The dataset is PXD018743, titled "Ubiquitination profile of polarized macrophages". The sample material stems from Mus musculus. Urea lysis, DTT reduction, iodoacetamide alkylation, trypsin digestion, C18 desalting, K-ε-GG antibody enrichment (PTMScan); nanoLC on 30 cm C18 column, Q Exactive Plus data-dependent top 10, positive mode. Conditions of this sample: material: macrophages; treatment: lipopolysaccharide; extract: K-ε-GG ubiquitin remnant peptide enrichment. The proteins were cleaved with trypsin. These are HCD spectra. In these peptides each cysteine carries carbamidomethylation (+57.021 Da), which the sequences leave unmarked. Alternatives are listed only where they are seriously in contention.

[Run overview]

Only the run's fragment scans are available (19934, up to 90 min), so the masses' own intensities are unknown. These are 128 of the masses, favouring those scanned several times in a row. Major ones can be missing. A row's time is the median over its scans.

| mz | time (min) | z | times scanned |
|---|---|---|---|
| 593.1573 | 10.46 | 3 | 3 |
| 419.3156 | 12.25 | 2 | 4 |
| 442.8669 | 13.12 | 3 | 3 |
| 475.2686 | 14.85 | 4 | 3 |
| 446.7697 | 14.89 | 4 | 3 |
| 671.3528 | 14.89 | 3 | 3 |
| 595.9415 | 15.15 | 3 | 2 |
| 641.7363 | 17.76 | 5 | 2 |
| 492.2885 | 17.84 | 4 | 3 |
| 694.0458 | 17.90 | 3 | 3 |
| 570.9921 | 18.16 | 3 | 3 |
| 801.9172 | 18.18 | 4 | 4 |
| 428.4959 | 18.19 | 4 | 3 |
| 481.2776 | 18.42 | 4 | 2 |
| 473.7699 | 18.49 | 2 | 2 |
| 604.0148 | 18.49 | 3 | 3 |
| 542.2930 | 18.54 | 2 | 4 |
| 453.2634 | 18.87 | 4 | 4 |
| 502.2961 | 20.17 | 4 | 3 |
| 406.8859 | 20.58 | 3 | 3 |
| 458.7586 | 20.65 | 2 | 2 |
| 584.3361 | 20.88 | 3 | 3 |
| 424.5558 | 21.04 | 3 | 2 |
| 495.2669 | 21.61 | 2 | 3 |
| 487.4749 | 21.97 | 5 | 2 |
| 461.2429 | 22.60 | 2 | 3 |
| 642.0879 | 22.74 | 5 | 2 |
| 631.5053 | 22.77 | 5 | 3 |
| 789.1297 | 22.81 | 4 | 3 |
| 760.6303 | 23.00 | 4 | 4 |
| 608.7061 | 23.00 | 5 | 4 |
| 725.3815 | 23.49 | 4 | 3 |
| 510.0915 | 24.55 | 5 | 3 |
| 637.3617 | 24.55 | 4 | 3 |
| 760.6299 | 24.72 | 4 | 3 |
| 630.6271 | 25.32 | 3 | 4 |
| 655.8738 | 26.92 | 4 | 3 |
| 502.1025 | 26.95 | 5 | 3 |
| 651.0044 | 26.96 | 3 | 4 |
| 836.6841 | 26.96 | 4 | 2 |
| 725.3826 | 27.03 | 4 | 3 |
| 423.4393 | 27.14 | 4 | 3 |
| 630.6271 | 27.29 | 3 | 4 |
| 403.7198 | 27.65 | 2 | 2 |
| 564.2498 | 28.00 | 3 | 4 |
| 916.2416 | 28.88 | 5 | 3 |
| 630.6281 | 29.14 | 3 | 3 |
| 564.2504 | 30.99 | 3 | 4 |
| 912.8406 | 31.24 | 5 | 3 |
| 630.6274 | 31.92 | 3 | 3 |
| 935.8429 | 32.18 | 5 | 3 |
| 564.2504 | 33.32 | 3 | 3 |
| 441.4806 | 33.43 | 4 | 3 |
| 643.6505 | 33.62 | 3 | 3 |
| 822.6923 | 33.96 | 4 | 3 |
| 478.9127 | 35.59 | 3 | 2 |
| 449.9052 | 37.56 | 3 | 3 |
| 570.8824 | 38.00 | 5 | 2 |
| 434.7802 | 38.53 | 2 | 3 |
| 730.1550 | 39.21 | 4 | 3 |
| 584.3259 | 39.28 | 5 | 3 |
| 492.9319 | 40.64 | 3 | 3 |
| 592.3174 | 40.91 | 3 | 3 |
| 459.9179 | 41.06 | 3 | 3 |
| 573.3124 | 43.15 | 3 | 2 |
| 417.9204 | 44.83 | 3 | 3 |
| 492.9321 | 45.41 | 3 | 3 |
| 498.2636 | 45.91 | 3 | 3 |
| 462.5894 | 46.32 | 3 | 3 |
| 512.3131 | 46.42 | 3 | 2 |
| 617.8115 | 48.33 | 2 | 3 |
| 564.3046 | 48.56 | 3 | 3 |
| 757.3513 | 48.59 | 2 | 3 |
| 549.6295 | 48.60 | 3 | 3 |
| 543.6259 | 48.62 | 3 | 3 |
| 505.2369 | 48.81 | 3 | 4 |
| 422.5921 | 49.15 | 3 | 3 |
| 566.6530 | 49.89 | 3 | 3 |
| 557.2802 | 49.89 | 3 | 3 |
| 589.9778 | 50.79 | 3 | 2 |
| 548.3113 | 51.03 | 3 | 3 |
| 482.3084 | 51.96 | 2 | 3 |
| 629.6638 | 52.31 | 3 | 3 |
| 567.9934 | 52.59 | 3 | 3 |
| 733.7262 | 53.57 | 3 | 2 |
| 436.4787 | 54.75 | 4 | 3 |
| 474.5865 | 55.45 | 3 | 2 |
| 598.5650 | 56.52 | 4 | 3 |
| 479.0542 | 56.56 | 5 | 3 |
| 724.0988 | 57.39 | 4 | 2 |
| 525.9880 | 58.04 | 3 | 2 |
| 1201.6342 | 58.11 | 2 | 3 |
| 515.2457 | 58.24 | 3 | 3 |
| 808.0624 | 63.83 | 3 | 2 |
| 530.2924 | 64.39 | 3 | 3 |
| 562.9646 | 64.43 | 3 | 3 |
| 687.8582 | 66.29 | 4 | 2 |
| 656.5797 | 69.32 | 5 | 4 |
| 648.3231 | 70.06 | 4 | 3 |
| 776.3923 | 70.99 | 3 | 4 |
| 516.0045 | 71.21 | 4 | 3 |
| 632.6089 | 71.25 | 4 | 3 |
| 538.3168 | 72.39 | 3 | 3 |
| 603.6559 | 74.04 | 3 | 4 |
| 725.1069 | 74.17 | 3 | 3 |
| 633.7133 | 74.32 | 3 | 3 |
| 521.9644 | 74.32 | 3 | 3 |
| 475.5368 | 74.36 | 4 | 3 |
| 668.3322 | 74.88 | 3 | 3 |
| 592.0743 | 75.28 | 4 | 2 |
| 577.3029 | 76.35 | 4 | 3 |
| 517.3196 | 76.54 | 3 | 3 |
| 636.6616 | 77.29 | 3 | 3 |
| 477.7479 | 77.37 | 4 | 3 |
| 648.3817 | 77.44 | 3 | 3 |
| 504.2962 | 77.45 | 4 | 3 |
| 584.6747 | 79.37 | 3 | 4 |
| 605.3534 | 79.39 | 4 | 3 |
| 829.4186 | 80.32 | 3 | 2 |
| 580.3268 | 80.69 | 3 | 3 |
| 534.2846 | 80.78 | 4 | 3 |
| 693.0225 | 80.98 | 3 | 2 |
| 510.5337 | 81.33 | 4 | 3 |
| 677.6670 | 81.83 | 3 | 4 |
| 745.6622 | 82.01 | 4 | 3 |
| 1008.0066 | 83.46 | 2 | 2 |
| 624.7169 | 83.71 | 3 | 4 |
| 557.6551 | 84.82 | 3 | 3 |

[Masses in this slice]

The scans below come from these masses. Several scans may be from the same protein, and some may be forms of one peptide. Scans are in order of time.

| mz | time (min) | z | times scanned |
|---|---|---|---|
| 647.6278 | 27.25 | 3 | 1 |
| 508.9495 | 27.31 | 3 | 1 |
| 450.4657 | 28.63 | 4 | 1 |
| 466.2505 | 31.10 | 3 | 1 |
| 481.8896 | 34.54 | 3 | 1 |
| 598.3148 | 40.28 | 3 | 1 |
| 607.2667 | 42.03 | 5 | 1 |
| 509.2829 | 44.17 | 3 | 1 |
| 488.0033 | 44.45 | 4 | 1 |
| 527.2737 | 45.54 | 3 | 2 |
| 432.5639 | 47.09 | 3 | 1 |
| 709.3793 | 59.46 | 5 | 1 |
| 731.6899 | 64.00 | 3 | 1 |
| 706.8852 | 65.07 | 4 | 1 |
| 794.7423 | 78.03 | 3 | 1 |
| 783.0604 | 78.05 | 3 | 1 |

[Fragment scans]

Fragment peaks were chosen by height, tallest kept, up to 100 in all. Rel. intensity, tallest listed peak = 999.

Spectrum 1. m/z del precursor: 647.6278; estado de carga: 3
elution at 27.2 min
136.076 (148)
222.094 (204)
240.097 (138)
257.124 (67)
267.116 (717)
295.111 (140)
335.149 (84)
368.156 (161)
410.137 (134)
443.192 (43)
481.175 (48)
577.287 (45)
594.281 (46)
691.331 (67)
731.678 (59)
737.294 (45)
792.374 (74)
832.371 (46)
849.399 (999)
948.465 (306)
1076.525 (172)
Proposed peptide: MYDAQQQQVGTNK[+114.0429]CR
Reliability: near certain
Source protein: Prolow-density lipoprotein receptor-related protein 1 (Lrp1, Q91ZX7)
Identified fragments: [(136.076, "immonium Y"), (257.124, "int(QQ)"), (267.116, "a2"), (295.111, "b2"), (335.149, "y2"), (410.137, "b3"), (481.175, "b4"), (577.287, "y3"), (594.281, "y9-NH3++"), (691.331, "y4"), (737.294, "b6"), (792.374, "y5"), (832.371, "y6-NH3"), (849.399, "y6"), (948.465, "y7"), (1076.525, "y8")]

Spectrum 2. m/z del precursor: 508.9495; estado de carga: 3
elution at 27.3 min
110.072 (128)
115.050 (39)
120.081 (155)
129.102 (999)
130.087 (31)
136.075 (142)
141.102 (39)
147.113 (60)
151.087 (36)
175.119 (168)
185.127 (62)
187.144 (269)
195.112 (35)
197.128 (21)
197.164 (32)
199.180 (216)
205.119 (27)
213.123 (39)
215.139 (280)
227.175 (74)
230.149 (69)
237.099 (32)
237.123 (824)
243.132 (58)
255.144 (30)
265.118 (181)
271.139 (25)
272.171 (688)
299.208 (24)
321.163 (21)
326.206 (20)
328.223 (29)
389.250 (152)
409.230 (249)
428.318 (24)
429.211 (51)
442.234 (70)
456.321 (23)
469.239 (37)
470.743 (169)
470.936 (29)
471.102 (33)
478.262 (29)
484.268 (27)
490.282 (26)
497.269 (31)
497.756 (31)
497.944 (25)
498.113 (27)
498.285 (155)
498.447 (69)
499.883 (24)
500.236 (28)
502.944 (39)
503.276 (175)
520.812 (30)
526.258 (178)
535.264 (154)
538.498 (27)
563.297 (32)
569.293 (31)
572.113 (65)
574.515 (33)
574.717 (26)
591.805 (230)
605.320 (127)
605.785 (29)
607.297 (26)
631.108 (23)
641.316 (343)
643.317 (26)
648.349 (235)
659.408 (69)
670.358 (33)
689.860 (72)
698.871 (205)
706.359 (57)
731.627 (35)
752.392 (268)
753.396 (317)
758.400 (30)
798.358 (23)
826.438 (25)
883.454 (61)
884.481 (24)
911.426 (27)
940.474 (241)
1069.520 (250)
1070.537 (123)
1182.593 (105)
Proposed peptide: KTLIEGK[+114.0429]MTHPR
Reliability: near certain
Source protein: Prolow-density lipoprotein receptor-related protein 1 (Lrp1, Q91ZX7)
Identified fragments: [(110.072, "immonium H"), (175.119, "y1"), (187.144, "int(TL-CO)"), (197.128, "int(TL-H2O)"), (199.180, "int(LI-CO)"), (205.119, "y3++"), (213.123, "b2-NH3"), (215.139, "int(TL)"), (227.175, "int(LI)"), (230.149, "b2"), (243.132, "int(IE)"), (255.144, "y2-NH3"), (272.171, "y2"), (321.163, "y5++"), (326.206, "b3-NH3"), (328.223, "int(TLI)"), (409.230, "y3"), (429.211, "int(EGK[+114.0429])"), (442.234, "y6++"), (456.321, "b4"), (470.743, "y7++"), (502.944, "precursor-H2O+++"), (503.276, "precursor-NH3+++"), (526.258, "y8-H2O++"), (535.264, "y8++"), (591.805, "y9++"), (641.316, "y5"), (648.349, "y10++"), (689.860, "y11-H2O++"), (698.871, "y11++"), (883.454, "y6"), (940.474, "y7"), (1069.520, "y8")]

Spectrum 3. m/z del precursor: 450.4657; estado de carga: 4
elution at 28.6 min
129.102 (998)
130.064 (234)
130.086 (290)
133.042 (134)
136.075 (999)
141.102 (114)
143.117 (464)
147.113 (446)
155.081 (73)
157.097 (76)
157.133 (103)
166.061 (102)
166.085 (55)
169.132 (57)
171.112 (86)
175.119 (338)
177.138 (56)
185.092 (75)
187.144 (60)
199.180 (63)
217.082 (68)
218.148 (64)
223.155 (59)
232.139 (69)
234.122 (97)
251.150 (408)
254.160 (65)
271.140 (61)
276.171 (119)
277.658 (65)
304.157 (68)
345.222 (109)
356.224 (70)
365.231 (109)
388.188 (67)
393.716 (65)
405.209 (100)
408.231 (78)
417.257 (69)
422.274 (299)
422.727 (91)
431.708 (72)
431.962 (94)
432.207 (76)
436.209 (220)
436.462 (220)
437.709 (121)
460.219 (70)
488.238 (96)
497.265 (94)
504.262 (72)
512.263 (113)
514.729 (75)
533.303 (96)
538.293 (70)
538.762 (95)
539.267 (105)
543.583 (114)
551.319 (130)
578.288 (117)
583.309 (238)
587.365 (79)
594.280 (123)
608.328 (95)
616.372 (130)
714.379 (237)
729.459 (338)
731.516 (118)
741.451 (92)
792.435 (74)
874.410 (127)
Proposed peptide: LHK[+114.0429]DN[+0.9840]TTCYEFKK
Reliability: very likely
Source protein: Prolow-density lipoprotein receptor-related protein 1 (Lrp1, Q91ZX7)
Identified fragments: [(129.102, "y1-H2O"), (130.086, "y1-NH3"), (133.042, "immonium C(cam)"), (136.075, "immonium Y"), (147.113, "y1"), (223.155, "a2"), (251.150, "b2"), (422.274, "y3"), (437.709, "y6++"), (488.238, "y7++"), (533.303, "y4-H2O"), (538.762, "y8++"), (539.267, "y8++ isotope"), (551.319, "y4"), (714.379, "y5"), (874.410, "y6")]

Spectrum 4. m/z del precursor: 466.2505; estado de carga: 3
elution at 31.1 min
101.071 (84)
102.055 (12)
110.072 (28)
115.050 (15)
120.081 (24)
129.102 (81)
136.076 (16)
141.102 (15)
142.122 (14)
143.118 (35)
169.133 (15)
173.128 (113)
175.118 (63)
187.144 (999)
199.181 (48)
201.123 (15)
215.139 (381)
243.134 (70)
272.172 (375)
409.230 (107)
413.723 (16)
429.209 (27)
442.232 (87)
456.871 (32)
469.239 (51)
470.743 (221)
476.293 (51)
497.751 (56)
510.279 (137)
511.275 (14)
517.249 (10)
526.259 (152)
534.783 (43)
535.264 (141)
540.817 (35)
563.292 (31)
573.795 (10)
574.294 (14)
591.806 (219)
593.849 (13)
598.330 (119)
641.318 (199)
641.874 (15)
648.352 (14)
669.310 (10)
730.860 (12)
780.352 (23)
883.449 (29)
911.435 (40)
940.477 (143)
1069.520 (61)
Against scan 2, the neutral mass is about 128.10 Da lighter. Recurring here: scan 2's y6, y6++, y7, y7++, y8, y8++, y9++ and y10++.
Proposed peptide: TLIEGK[+114.0429]MTHPR
Reliability: near certain
Source protein: Prolow-density lipoprotein receptor-related protein 1 (Lrp1, Q91ZX7)
Identified fragments: [(102.055, "immonium E"), (110.072, "immonium H"), (175.118, "y1"), (187.144, "a2"), (215.139, "b2"), (243.134, "int(IE)"), (272.172, "y2"), (409.230, "y3"), (429.209, "int(EGK[+114.0429])"), (442.232, "y6++"), (470.743, "y7++"), (510.279, "y4"), (526.259, "y8-H2O++"), (535.264, "y8++"), (563.292, "b9++"), (591.806, "y9++"), (641.318, "y5"), (648.352, "y10++"), (883.449, "y6"), (940.477, "y7"), (1069.520, "y8")]

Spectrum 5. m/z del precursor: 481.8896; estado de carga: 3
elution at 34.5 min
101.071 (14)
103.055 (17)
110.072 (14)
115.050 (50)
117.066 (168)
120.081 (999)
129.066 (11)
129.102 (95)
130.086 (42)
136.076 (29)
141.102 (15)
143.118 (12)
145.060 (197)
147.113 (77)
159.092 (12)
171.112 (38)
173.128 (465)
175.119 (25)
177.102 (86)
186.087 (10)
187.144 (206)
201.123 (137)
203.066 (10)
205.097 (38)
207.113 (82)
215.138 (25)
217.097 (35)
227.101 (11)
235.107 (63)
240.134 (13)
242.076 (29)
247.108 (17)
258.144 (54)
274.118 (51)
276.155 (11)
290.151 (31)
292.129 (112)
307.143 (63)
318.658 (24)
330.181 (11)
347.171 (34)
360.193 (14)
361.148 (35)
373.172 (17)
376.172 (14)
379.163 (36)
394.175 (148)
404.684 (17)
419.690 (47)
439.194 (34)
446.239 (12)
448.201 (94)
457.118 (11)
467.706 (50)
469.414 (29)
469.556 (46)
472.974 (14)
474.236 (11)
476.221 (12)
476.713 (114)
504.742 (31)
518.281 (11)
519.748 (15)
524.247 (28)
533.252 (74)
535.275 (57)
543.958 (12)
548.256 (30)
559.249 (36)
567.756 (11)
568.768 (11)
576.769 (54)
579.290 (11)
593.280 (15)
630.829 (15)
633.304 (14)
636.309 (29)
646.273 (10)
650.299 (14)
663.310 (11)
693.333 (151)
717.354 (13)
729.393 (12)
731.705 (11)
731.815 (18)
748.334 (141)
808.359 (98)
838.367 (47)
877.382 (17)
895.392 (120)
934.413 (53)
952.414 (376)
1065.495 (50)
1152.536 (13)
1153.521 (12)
Proposed peptide: SGFSLGSDGK[+114.0429]SCK
Reliability: near certain
Source protein: Prolow-density lipoprotein receptor-related protein 1 (Lrp1, Q91ZX7)
Identified fragments: [(117.066, "a2"), (120.081, "immonium F"), (129.102, "y1-H2O"), (130.086, "y1-NH3"), (143.118, "int(LG-CO)"), (145.060, "b2"), (147.113, "y1"), (171.112, "int(LG)"), (173.128, "int(SL-CO)"), (177.102, "int(GF-CO)"), (201.123, "int(SL)"), (203.066, "int(SD)"), (205.097, "int(GF)"), (207.113, "int(FS-CO)"), (217.097, "int(FS-H2O)"), (235.107, "int(FS)"), (240.134, "int(SLG-H2O)"), (258.144, "int(SLG)"), (274.118, "b3-H2O"), (292.129, "b3"), (307.143, "y2"), (318.658, "y4++"), (347.171, "y5++"), (361.148, "b4-H2O"), (373.172, "int(LGSD)"), (379.163, "b4"), (394.175, "y3"), (404.684, "y6++"), (439.194, "y7-H2O++"), (448.201, "y7++"), (467.706, "y8-H2O++"), (474.236, "b5-H2O"), (476.713, "y8++"), (524.247, "y9-H2O++"), (533.252, "y9++"), (576.769, "y10++"), (650.299, "y11++"), (693.333, "y5"), (877.382, "y7-H2O"), (895.392, "y7"), (952.414, "y8"), (1065.495, "y9"), (1152.536, "y10")]

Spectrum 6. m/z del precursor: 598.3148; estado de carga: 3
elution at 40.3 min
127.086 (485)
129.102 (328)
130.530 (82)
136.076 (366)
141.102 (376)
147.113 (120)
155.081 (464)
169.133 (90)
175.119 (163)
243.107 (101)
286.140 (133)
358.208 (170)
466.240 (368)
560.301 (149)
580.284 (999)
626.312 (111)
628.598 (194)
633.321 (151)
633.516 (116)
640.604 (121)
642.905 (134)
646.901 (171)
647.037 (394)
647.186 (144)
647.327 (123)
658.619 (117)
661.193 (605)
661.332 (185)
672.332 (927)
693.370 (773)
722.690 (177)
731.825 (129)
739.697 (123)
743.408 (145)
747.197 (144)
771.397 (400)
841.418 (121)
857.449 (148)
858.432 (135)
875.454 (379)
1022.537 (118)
Proposed peptide: GRDTIEVSK[+114.0429]LNGAYR
Reliability: near certain
Source protein: Prolow-density lipoprotein receptor-related protein 1 (Lrp1, Q91ZX7)
Identified fragments: [(136.076, "immonium Y"), (175.119, "y1"), (243.107, "int(NGA)"), (466.240, "y4"), (580.284, "y5"), (672.332, "b6"), (693.370, "y6"), (743.408, "a7"), (771.397, "b7"), (858.432, "b8"), (1022.537, "y8")]

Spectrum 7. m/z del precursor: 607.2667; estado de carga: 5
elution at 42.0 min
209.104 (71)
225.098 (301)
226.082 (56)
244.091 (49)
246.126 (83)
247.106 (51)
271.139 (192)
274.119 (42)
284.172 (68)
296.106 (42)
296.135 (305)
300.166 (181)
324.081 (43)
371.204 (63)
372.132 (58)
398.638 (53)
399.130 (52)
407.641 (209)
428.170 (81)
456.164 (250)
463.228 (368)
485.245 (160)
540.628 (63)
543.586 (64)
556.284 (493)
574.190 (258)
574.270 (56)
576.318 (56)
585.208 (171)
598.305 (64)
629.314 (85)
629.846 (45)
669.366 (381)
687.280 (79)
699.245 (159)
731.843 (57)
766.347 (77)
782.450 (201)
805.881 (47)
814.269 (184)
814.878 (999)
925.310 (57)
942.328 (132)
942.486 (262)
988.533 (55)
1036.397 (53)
Proposed peptide: SHACENDQYGK[+114.0429]PGGCSDICLLANSHK
Reliability: near certain
Source protein: Prolow-density lipoprotein receptor-related protein 1 (Lrp1, Q91ZX7)
Identified fragments: [(209.104, "int(HA)"), (225.098, "b2"), (226.082, "int(EN-H2O)"), (244.091, "int(EN)"), (246.126, "int(IC-CO)"), (274.119, "int(IC)"), (284.172, "y2"), (296.135, "b3"), (300.166, "int(GK[+114.0429])"), (371.204, "y3"), (372.132, "int(PGGC)"), (398.638, "b7-H2O++"), (399.130, "b7-NH3++"), (407.641, "b7++"), (428.170, "a4"), (456.164, "b4"), (463.228, "y8-NH3++"), (485.245, "y4"), (543.586, "y15+++"), (556.284, "y5"), (574.190, "int(PGGCSD)"), (585.208, "b5"), (629.314, "y11++"), (669.366, "y6"), (699.245, "b6"), (766.347, "y14++"), (782.450, "y7"), (805.881, "y15-H2O++"), (814.269, "b7"), (814.878, "y15++"), (925.310, "b8-NH3"), (942.328, "b8"), (942.486, "y8")]

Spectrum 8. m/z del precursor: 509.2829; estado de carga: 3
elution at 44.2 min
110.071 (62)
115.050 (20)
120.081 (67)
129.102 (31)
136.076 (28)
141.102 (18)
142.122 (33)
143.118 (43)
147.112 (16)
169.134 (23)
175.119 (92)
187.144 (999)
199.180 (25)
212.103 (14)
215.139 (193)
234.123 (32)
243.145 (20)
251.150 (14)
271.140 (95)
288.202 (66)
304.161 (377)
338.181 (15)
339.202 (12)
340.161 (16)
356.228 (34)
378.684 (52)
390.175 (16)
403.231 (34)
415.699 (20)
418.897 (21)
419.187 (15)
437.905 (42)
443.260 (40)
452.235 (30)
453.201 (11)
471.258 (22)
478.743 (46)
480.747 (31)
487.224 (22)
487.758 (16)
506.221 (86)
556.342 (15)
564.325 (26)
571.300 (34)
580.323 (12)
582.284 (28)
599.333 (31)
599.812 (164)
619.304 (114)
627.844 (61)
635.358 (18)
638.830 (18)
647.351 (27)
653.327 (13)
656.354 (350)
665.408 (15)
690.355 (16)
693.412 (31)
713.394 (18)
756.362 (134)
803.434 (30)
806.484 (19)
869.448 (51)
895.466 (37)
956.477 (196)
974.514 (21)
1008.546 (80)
Proposed peptide: TILK[+114.0429]SIHLSDER
Reliability: near certain
Source protein: Prolow-density lipoprotein receptor-related protein 1 (Lrp1, Q91ZX7)
Identified fragments: [(110.071, "immonium H"), (175.119, "y1"), (187.144, "a2"), (215.139, "b2"), (251.150, "int(IH)"), (304.161, "y2"), (338.181, "int(SIH)"), (356.228, "int(LK[+114.0429])"), (378.684, "y6++"), (419.187, "y3"), (437.905, "y10+++"), (443.260, "int(LK[+114.0429]S)"), (478.743, "y8++"), (506.221, "y4"), (556.342, "int(ILK[+114.0429]S)"), (580.323, "int(K[+114.0429]SIH)"), (599.812, "y9++"), (619.304, "y5"), (647.351, "y10-H2O++"), (656.354, "y10++"), (756.362, "y6"), (869.448, "y7"), (956.477, "y8")]

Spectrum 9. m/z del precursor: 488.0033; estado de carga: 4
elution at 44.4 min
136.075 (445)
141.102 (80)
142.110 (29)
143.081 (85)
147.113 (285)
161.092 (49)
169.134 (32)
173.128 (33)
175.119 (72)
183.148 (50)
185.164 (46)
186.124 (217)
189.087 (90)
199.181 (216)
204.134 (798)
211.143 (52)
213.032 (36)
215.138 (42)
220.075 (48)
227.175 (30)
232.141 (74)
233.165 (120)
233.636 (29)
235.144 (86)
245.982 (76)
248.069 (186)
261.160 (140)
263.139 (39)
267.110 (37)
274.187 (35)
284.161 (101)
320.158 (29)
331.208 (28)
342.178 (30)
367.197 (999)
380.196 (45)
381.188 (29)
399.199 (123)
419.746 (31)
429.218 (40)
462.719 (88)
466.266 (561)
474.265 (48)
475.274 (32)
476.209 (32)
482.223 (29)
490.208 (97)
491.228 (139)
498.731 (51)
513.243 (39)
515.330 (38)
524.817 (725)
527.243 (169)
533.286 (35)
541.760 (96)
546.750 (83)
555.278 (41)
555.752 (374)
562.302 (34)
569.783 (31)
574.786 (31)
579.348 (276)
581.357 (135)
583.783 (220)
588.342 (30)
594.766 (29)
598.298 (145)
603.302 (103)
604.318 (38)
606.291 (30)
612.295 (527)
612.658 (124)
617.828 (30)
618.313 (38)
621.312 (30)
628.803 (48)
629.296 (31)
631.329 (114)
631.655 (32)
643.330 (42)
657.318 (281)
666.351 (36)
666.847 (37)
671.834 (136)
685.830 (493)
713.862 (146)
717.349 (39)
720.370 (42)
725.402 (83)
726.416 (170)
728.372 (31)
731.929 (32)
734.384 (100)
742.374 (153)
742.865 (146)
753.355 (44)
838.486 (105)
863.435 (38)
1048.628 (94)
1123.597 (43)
Proposed peptide: SCK[+114.0429]KPEHELFLVYGK
Reliability: very likely
Also possible: SCKK[+114.0429]PEHELFLVYGK, long shot
The fragments leave the site open.
Source protein: Prolow-density lipoprotein receptor-related protein 1 (Lrp1, Q91ZX7)
Identified fragments for the leading candidate: [(136.075, "immonium Y"), (147.113, "y1"), (186.124, "y2-H2O"), (204.134, "y2"), (220.075, "a2"), (233.165, "int(LF-CO)"), (233.636, "y4++"), (235.144, "int(VY-CO)"), (248.069, "b2"), (261.160, "int(LF)"), (263.139, "int(VY)"), (267.110, "int(EH)"), (320.158, "int(VYG)"), (367.197, "y3"), (466.266, "y4"), (482.223, "b7-H2O++"), (490.208, "b3"), (491.228, "b7++"), (546.750, "b8-H2O++"), (555.752, "b8++"), (579.348, "y5"), (606.291, "int(PEHEL)"), (612.295, "b9++"), (617.828, "y10++"), (666.351, "y11++"), (666.847, "y11++ isotope"), (685.830, "b10++"), (726.416, "y6"), (742.374, "b11++"), (753.355, "int(PEHELF)")]

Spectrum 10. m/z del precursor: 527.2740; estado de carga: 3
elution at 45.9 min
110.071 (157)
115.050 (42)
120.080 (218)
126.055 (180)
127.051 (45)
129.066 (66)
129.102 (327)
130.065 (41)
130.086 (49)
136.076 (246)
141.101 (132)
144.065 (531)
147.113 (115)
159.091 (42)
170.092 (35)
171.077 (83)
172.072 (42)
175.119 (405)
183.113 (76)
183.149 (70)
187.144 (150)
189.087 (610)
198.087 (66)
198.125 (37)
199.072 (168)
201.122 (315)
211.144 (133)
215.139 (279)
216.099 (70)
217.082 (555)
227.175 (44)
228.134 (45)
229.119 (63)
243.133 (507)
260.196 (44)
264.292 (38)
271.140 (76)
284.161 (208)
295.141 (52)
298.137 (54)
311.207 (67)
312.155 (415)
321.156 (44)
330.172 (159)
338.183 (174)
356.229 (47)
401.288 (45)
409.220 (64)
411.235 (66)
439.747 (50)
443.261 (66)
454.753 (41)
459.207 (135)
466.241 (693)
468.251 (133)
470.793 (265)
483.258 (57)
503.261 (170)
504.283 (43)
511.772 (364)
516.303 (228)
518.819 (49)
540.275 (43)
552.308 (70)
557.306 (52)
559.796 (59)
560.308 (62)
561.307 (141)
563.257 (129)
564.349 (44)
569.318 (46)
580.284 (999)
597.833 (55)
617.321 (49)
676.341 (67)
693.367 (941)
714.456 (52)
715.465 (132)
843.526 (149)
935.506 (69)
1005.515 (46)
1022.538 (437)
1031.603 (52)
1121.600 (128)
Compared with scan 6, the neutral mass is about 213.12 Da lighter. Shared peaks include that scan's y1, y4, y5, y6 and y8. Shifted by that mass: scan 6's b6 to 459.207 (b4 here).
Proposed peptide: DTIEVSK[+114.0429]LNGAYR
Reliability: near certain
Source protein: Prolow-density lipoprotein receptor-related protein 1 (Lrp1, Q91ZX7)
Identified fragments: [(129.066, "int(GA)"), (136.076, "immonium Y"), (172.072, "int(NG)"), (175.119, "y1"), (187.144, "int(TI-CO)"), (189.087, "a2"), (199.072, "b2-H2O"), (201.122, "int(EV-CO)"), (215.139, "int(TI)"), (217.082, "b2"), (228.134, "int(LN)"), (229.119, "int(EV)"), (243.133, "int(IE)"), (312.155, "b3-H2O"), (321.156, "y2-NH3"), (338.183, "y2"), (356.229, "int(K[+114.0429]L)"), (409.220, "y3"), (443.261, "int(SK[+114.0429]L)"), (459.207, "b4"), (466.241, "y4"), (503.261, "y8-NH3++"), (511.772, "y8++"), (557.306, "int(SK[+114.0429]LN)"), (561.307, "y9++"), (563.257, "y5-NH3"), (580.284, "y5"), (676.341, "y6-NH3"), (693.367, "y6"), (935.506, "y7"), (1005.515, "y8-NH3"), (1022.538, "y8"), (1121.600, "y9")]

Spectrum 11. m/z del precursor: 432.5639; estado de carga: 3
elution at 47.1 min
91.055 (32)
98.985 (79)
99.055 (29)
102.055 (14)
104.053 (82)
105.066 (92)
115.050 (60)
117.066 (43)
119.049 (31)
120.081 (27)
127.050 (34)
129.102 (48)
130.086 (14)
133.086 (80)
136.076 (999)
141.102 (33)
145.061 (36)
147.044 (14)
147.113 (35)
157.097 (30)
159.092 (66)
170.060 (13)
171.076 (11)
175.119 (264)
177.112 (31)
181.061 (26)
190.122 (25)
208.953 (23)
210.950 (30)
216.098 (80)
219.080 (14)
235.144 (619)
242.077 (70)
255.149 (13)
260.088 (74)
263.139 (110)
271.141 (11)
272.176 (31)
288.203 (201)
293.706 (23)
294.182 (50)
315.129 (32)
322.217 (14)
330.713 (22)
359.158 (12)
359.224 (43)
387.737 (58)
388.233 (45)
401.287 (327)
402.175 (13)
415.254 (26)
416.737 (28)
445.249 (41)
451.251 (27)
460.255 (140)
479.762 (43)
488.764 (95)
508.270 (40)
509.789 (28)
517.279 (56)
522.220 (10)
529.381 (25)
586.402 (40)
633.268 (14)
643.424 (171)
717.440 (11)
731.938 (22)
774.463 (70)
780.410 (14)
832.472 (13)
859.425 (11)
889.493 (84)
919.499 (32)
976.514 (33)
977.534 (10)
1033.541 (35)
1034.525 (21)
Proposed peptide: YVGSDMK[+114.0429]LLR
Reliability: near certain
Source protein: Prolow-density lipoprotein receptor-related protein 1 (Lrp1, Q91ZX7)
Identified fragments: [(104.053, "immonium M"), (117.066, "int(GS-CO)"), (127.050, "int(GS-H2O)"), (129.102, "int(VG-CO)"), (136.076, "immonium Y"), (145.061, "int(GS)"), (157.097, "int(VG)"), (175.119, "y1"), (235.144, "a2"), (242.077, "int(GSD-H2O)"), (260.088, "int(GSD)"), (263.139, "b2"), (288.203, "y2"), (322.217, "y4++"), (359.158, "int(VGSD)"), (387.737, "y5++"), (401.287, "y3"), (445.249, "y6++"), (479.762, "y7-H2O++"), (488.764, "y7++"), (508.270, "y8-H2O++"), (517.279, "y8++"), (522.220, "b5"), (643.424, "y4"), (774.463, "y5"), (889.493, "y6"), (976.514, "y7"), (1033.541, "y8")]

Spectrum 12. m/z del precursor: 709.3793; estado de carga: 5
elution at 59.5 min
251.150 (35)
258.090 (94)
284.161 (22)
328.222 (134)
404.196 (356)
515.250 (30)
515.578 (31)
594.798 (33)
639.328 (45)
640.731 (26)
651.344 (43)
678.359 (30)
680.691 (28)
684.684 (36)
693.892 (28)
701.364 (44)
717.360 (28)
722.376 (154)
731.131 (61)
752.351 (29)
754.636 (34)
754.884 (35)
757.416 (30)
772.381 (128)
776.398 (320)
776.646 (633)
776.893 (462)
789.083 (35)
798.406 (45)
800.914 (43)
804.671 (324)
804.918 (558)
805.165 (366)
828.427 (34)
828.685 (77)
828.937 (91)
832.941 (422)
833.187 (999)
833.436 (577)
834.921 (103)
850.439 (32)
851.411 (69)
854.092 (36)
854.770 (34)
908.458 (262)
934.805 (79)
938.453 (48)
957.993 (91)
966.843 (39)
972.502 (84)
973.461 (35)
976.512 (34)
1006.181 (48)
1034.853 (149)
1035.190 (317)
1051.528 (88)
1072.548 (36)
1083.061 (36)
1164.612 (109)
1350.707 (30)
Proposed peptide: TLLISTLHRPMDLHVFHALRQPDVPNHPCK
Reliability: very likely
Source protein: Prolow-density lipoprotein receptor-related protein 1 (Lrp1, Q91ZX7)
Identified fragments: [(328.222, "b3"), (404.196, "y3"), (684.684, "y17+++"), (722.376, "y18+++"), (752.351, "y6"), (834.921, "y14++"), (851.411, "y7"), (908.458, "y15++"), (957.993, "y16++"), (1034.853, "y26+++"), (1035.190, "y26+++ isotope"), (1072.548, "y27+++"), (1083.061, "y18++")]

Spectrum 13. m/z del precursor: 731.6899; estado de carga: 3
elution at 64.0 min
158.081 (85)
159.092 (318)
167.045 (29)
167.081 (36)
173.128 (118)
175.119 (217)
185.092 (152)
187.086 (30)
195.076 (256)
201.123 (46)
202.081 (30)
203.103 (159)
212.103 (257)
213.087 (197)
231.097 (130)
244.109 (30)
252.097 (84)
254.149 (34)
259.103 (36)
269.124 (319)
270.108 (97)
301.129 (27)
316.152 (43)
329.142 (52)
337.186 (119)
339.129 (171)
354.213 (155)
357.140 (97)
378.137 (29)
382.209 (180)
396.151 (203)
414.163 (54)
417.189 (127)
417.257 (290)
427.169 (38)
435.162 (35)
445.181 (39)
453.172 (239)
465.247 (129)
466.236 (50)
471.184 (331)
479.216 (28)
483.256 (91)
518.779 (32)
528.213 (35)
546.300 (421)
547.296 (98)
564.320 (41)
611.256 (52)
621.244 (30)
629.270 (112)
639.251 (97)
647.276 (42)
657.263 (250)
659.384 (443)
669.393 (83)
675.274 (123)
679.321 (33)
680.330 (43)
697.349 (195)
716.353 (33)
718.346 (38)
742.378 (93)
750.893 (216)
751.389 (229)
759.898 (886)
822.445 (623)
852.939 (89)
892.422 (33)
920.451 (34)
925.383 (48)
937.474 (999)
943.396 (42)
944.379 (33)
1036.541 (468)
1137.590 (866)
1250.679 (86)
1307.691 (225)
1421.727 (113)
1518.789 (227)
Proposed peptide: ETGSGGWPNGLTVDYLEK[+114.0429]R
Reliability: near certain
Source protein: Prolow-density lipoprotein receptor-related protein 1 (Lrp1, Q91ZX7)
Identified fragments: [(159.092, "immonium W"), (173.128, "int(TV-CO)"), (175.119, "y1"), (201.123, "int(TV)"), (202.081, "int(GSG)"), (203.103, "a2"), (212.103, "int(PN)"), (213.087, "b2-H2O"), (231.097, "b2"), (244.109, "int(GW)"), (259.103, "int(GSGG)"), (269.124, "int(PNG)"), (270.108, "b3-H2O"), (301.129, "int(GGW)"), (316.152, "int(TVD)"), (357.140, "b4-H2O"), (382.209, "int(PNGL)"), (414.163, "b5-H2O"), (417.257, "y2"), (471.184, "b6-H2O"), (479.216, "int(TVDY)"), (483.256, "int(PNGLT)"), (518.779, "y7++"), (546.300, "y3"), (647.276, "a7"), (657.263, "b7-H2O"), (659.384, "y4"), (675.274, "b7"), (750.893, "y12-H2O++"), (751.389, "y12-NH3++"), (759.898, "y12++"), (822.445, "y5"), (852.939, "y13++"), (920.451, "y6-NH3"), (925.383, "b10-H2O"), (937.474, "y6"), (943.396, "b10"), (1036.541, "y7"), (1137.590, "y8"), (1250.679, "y9"), (1307.691, "y10"), (1421.727, "y11"), (1518.789, "y12")]

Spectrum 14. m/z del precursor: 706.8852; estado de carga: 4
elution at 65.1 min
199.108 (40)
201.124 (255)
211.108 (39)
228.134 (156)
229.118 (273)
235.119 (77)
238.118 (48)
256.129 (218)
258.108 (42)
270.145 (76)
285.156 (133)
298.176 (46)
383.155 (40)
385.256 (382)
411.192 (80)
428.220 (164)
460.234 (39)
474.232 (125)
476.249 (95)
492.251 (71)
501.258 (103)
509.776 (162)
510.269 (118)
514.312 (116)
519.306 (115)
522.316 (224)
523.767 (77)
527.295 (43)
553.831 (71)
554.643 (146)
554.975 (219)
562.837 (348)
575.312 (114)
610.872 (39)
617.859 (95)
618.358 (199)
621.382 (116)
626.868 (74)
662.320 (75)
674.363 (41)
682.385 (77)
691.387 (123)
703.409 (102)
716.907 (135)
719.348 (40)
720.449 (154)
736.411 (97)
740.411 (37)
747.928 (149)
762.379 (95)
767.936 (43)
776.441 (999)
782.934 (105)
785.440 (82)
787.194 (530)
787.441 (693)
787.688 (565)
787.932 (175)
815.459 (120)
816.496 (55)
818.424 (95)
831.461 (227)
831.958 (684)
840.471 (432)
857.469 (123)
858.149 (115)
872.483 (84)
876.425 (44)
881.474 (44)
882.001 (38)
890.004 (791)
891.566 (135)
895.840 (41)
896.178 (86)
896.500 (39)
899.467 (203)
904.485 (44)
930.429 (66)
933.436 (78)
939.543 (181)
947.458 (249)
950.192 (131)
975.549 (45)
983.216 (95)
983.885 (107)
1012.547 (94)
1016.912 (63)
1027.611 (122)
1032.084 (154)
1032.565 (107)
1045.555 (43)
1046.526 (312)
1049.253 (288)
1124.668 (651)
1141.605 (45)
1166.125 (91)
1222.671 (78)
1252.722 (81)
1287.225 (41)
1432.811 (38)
Proposed peptide: LDGSFK[+114.0429]NAVVQGLEQPHGLVVHPLR
Reliability: near certain
Source protein: Prolow-density lipoprotein receptor-related protein 1 (Lrp1, Q91ZX7)
Identified fragments: [(201.124, "a2"), (211.108, "b2-H2O"), (228.134, "int(VQ)"), (229.118, "b2"), (235.119, "int(PH)"), (258.108, "int(EQ)"), (285.156, "int(NAV)"), (385.256, "y3"), (474.232, "b8++"), (514.312, "y9++"), (522.316, "y4"), (523.767, "b9++"), (527.295, "int(K[+114.0429]NAV)"), (562.837, "y10++"), (618.358, "y11-NH3++"), (621.382, "y5"), (626.868, "y11++"), (682.385, "y12-H2O++"), (691.387, "y12++"), (720.449, "y6"), (747.928, "y13++"), (762.379, "b6"), (767.936, "y14-NH3++"), (776.441, "y14++"), (831.461, "y15-H2O++"), (831.958, "y15-NH3++"), (840.471, "y15++"), (876.425, "b7"), (890.004, "y16++"), (899.467, "b16++"), (904.485, "y24+++"), (930.429, "b8-NH3"), (939.543, "y17++"), (947.458, "b8"), (1027.611, "y9"), (1032.084, "y19++"), (1046.526, "b9"), (1124.668, "y10"), (1252.722, "y11")]

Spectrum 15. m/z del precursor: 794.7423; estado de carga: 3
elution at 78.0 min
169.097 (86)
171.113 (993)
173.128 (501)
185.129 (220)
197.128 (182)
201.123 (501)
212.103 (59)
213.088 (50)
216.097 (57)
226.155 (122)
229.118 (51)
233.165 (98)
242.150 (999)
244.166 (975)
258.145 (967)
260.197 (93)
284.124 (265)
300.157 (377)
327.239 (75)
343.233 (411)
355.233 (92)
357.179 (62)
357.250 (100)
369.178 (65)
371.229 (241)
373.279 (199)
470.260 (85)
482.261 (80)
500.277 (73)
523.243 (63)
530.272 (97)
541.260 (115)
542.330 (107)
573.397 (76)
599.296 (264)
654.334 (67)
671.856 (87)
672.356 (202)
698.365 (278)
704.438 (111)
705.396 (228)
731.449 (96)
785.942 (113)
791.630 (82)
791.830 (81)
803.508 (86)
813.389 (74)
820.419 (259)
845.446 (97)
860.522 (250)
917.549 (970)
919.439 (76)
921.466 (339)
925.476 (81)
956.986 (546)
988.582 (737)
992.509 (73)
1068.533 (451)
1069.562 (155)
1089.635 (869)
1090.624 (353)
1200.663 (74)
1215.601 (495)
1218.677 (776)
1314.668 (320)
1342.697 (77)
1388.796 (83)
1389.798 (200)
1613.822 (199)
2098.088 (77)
Proposed peptide: GIALDPAMGK[+114.0429]VFFTDYGQIPK
Reliability: near certain
Source protein: Prolow-density lipoprotein receptor-related protein 1 (Lrp1, Q91ZX7)
Identified fragments: [(171.113, "b2"), (226.155, "y2-H2O"), (242.150, "b3"), (244.166, "y2"), (284.124, "int(DPA)"), (300.157, "int(ALD)"), (327.239, "a4"), (355.233, "b4"), (357.250, "y3"), (470.260, "b5"), (530.272, "int(MGK[+114.0429]V)"), (542.330, "y5"), (599.296, "y10-H2O++"), (698.365, "int(PAMGK[+114.0429]V)"), (705.396, "y6"), (820.419, "y7"), (921.466, "y8"), (956.986, "y16++"), (1215.601, "y10"), (1314.668, "b12"), (1613.822, "y13")]

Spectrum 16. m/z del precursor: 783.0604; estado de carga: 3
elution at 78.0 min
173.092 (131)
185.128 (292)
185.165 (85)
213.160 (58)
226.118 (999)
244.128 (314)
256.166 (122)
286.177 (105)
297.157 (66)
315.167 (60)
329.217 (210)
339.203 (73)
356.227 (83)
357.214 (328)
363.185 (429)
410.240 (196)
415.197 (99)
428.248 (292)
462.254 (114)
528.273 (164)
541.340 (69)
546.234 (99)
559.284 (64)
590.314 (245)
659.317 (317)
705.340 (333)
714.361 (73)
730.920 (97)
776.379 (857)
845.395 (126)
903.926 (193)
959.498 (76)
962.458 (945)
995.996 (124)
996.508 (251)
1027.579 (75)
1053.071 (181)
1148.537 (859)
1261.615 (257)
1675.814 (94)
Proposed peptide: ATALAIMGDK[+114.0429]LWWADQVSEK
Reliability: near certain
Source protein: Prolow-density lipoprotein receptor-related protein 1 (Lrp1, Q91ZX7)
Identified fragments: [(173.092, "b2"), (185.128, "int(AL)"), (226.118, "b3-H2O"), (244.128, "b3"), (256.166, "int(ALA)"), (286.177, "int(TAL)"), (297.157, "int(QVS-H2O)"), (315.167, "int(QVS)"), (329.217, "a4"), (339.203, "b4-H2O"), (356.227, "int(K[+114.0429]L)"), (357.214, "b4"), (363.185, "y3"), (410.240, "b5-H2O"), (415.197, "int(GDK[+114.0429])"), (428.248, "b5"), (462.254, "y4"), (541.340, "b6"), (546.234, "int(MGDK[+114.0429])"), (590.314, "y5"), (705.340, "y6"), (776.379, "y7"), (903.926, "y14++"), (962.458, "y8"), (995.996, "y16++"), (1148.537, "y9"), (1261.615, "y10"), (1675.814, "y13")]

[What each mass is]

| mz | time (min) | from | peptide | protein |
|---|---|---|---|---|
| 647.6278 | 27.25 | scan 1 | MYDAQQQQVGTNK[+114.0429]CR | Lrp1 |
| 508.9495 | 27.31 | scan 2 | KTLIEGK[+114.0429]MTHPR | Lrp1 |
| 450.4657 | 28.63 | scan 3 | LHK[+114.0429]DN[+0.9840]TTCYEFKK | Lrp1 |
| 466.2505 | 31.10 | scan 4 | TLIEGK[+114.0429]MTHPR | Lrp1 |
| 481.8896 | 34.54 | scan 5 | SGFSLGSDGK[+114.0429]SCK | Lrp1 |
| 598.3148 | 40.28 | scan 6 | GRDTIEVSK[+114.0429]LNGAYR | Lrp1 |
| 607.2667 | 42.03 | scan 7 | SHACENDQYGK[+114.0429]PGGCSDICLLANSHK | Lrp1 |
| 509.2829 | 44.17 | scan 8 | TILK[+114.0429]SIHLSDER | Lrp1 |
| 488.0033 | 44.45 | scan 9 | SCK[+114.0429]KPEHELFLVYGK (site uncertain) | Lrp1 |
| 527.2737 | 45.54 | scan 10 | DTIEVSK[+114.0429]LNGAYR | Lrp1 |
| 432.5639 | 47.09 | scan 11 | YVGSDMK[+114.0429]LLR | Lrp1 |
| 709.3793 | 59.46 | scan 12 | TLLISTLHRPMDLHVFHALRQPDVPNHPCK | Lrp1 |
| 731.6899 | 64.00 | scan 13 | ETGSGGWPNGLTVDYLEK[+114.0429]R | Lrp1 |
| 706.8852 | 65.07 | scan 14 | LDGSFK[+114.0429]NAVVQGLEQPHGLVVHPLR | Lrp1 |
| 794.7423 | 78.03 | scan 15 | GIALDPAMGK[+114.0429]VFFTDYGQIPK | Lrp1 |
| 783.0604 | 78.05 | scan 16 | ATALAIMGDK[+114.0429]LWWADQVSEK | Lrp1 |

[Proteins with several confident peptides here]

- Scans 1, 2, 3, 4, 5, 6, 7, 8, 9, 10, 11, 12, 13, 14, 15 and 16: 16 peptides of Prolow-density lipoprotein receptor-related protein 1 (Lrp1, Q91ZX7). These scans cover residues 328-348, 476-501, 509-533, 641-652, 795-809, 1430-1448, 1572-1584, 1690-1714, 1790-1809, 2208-2219, 2449-2458, 3123-3137 and 3267-3296 of its 4545 residues.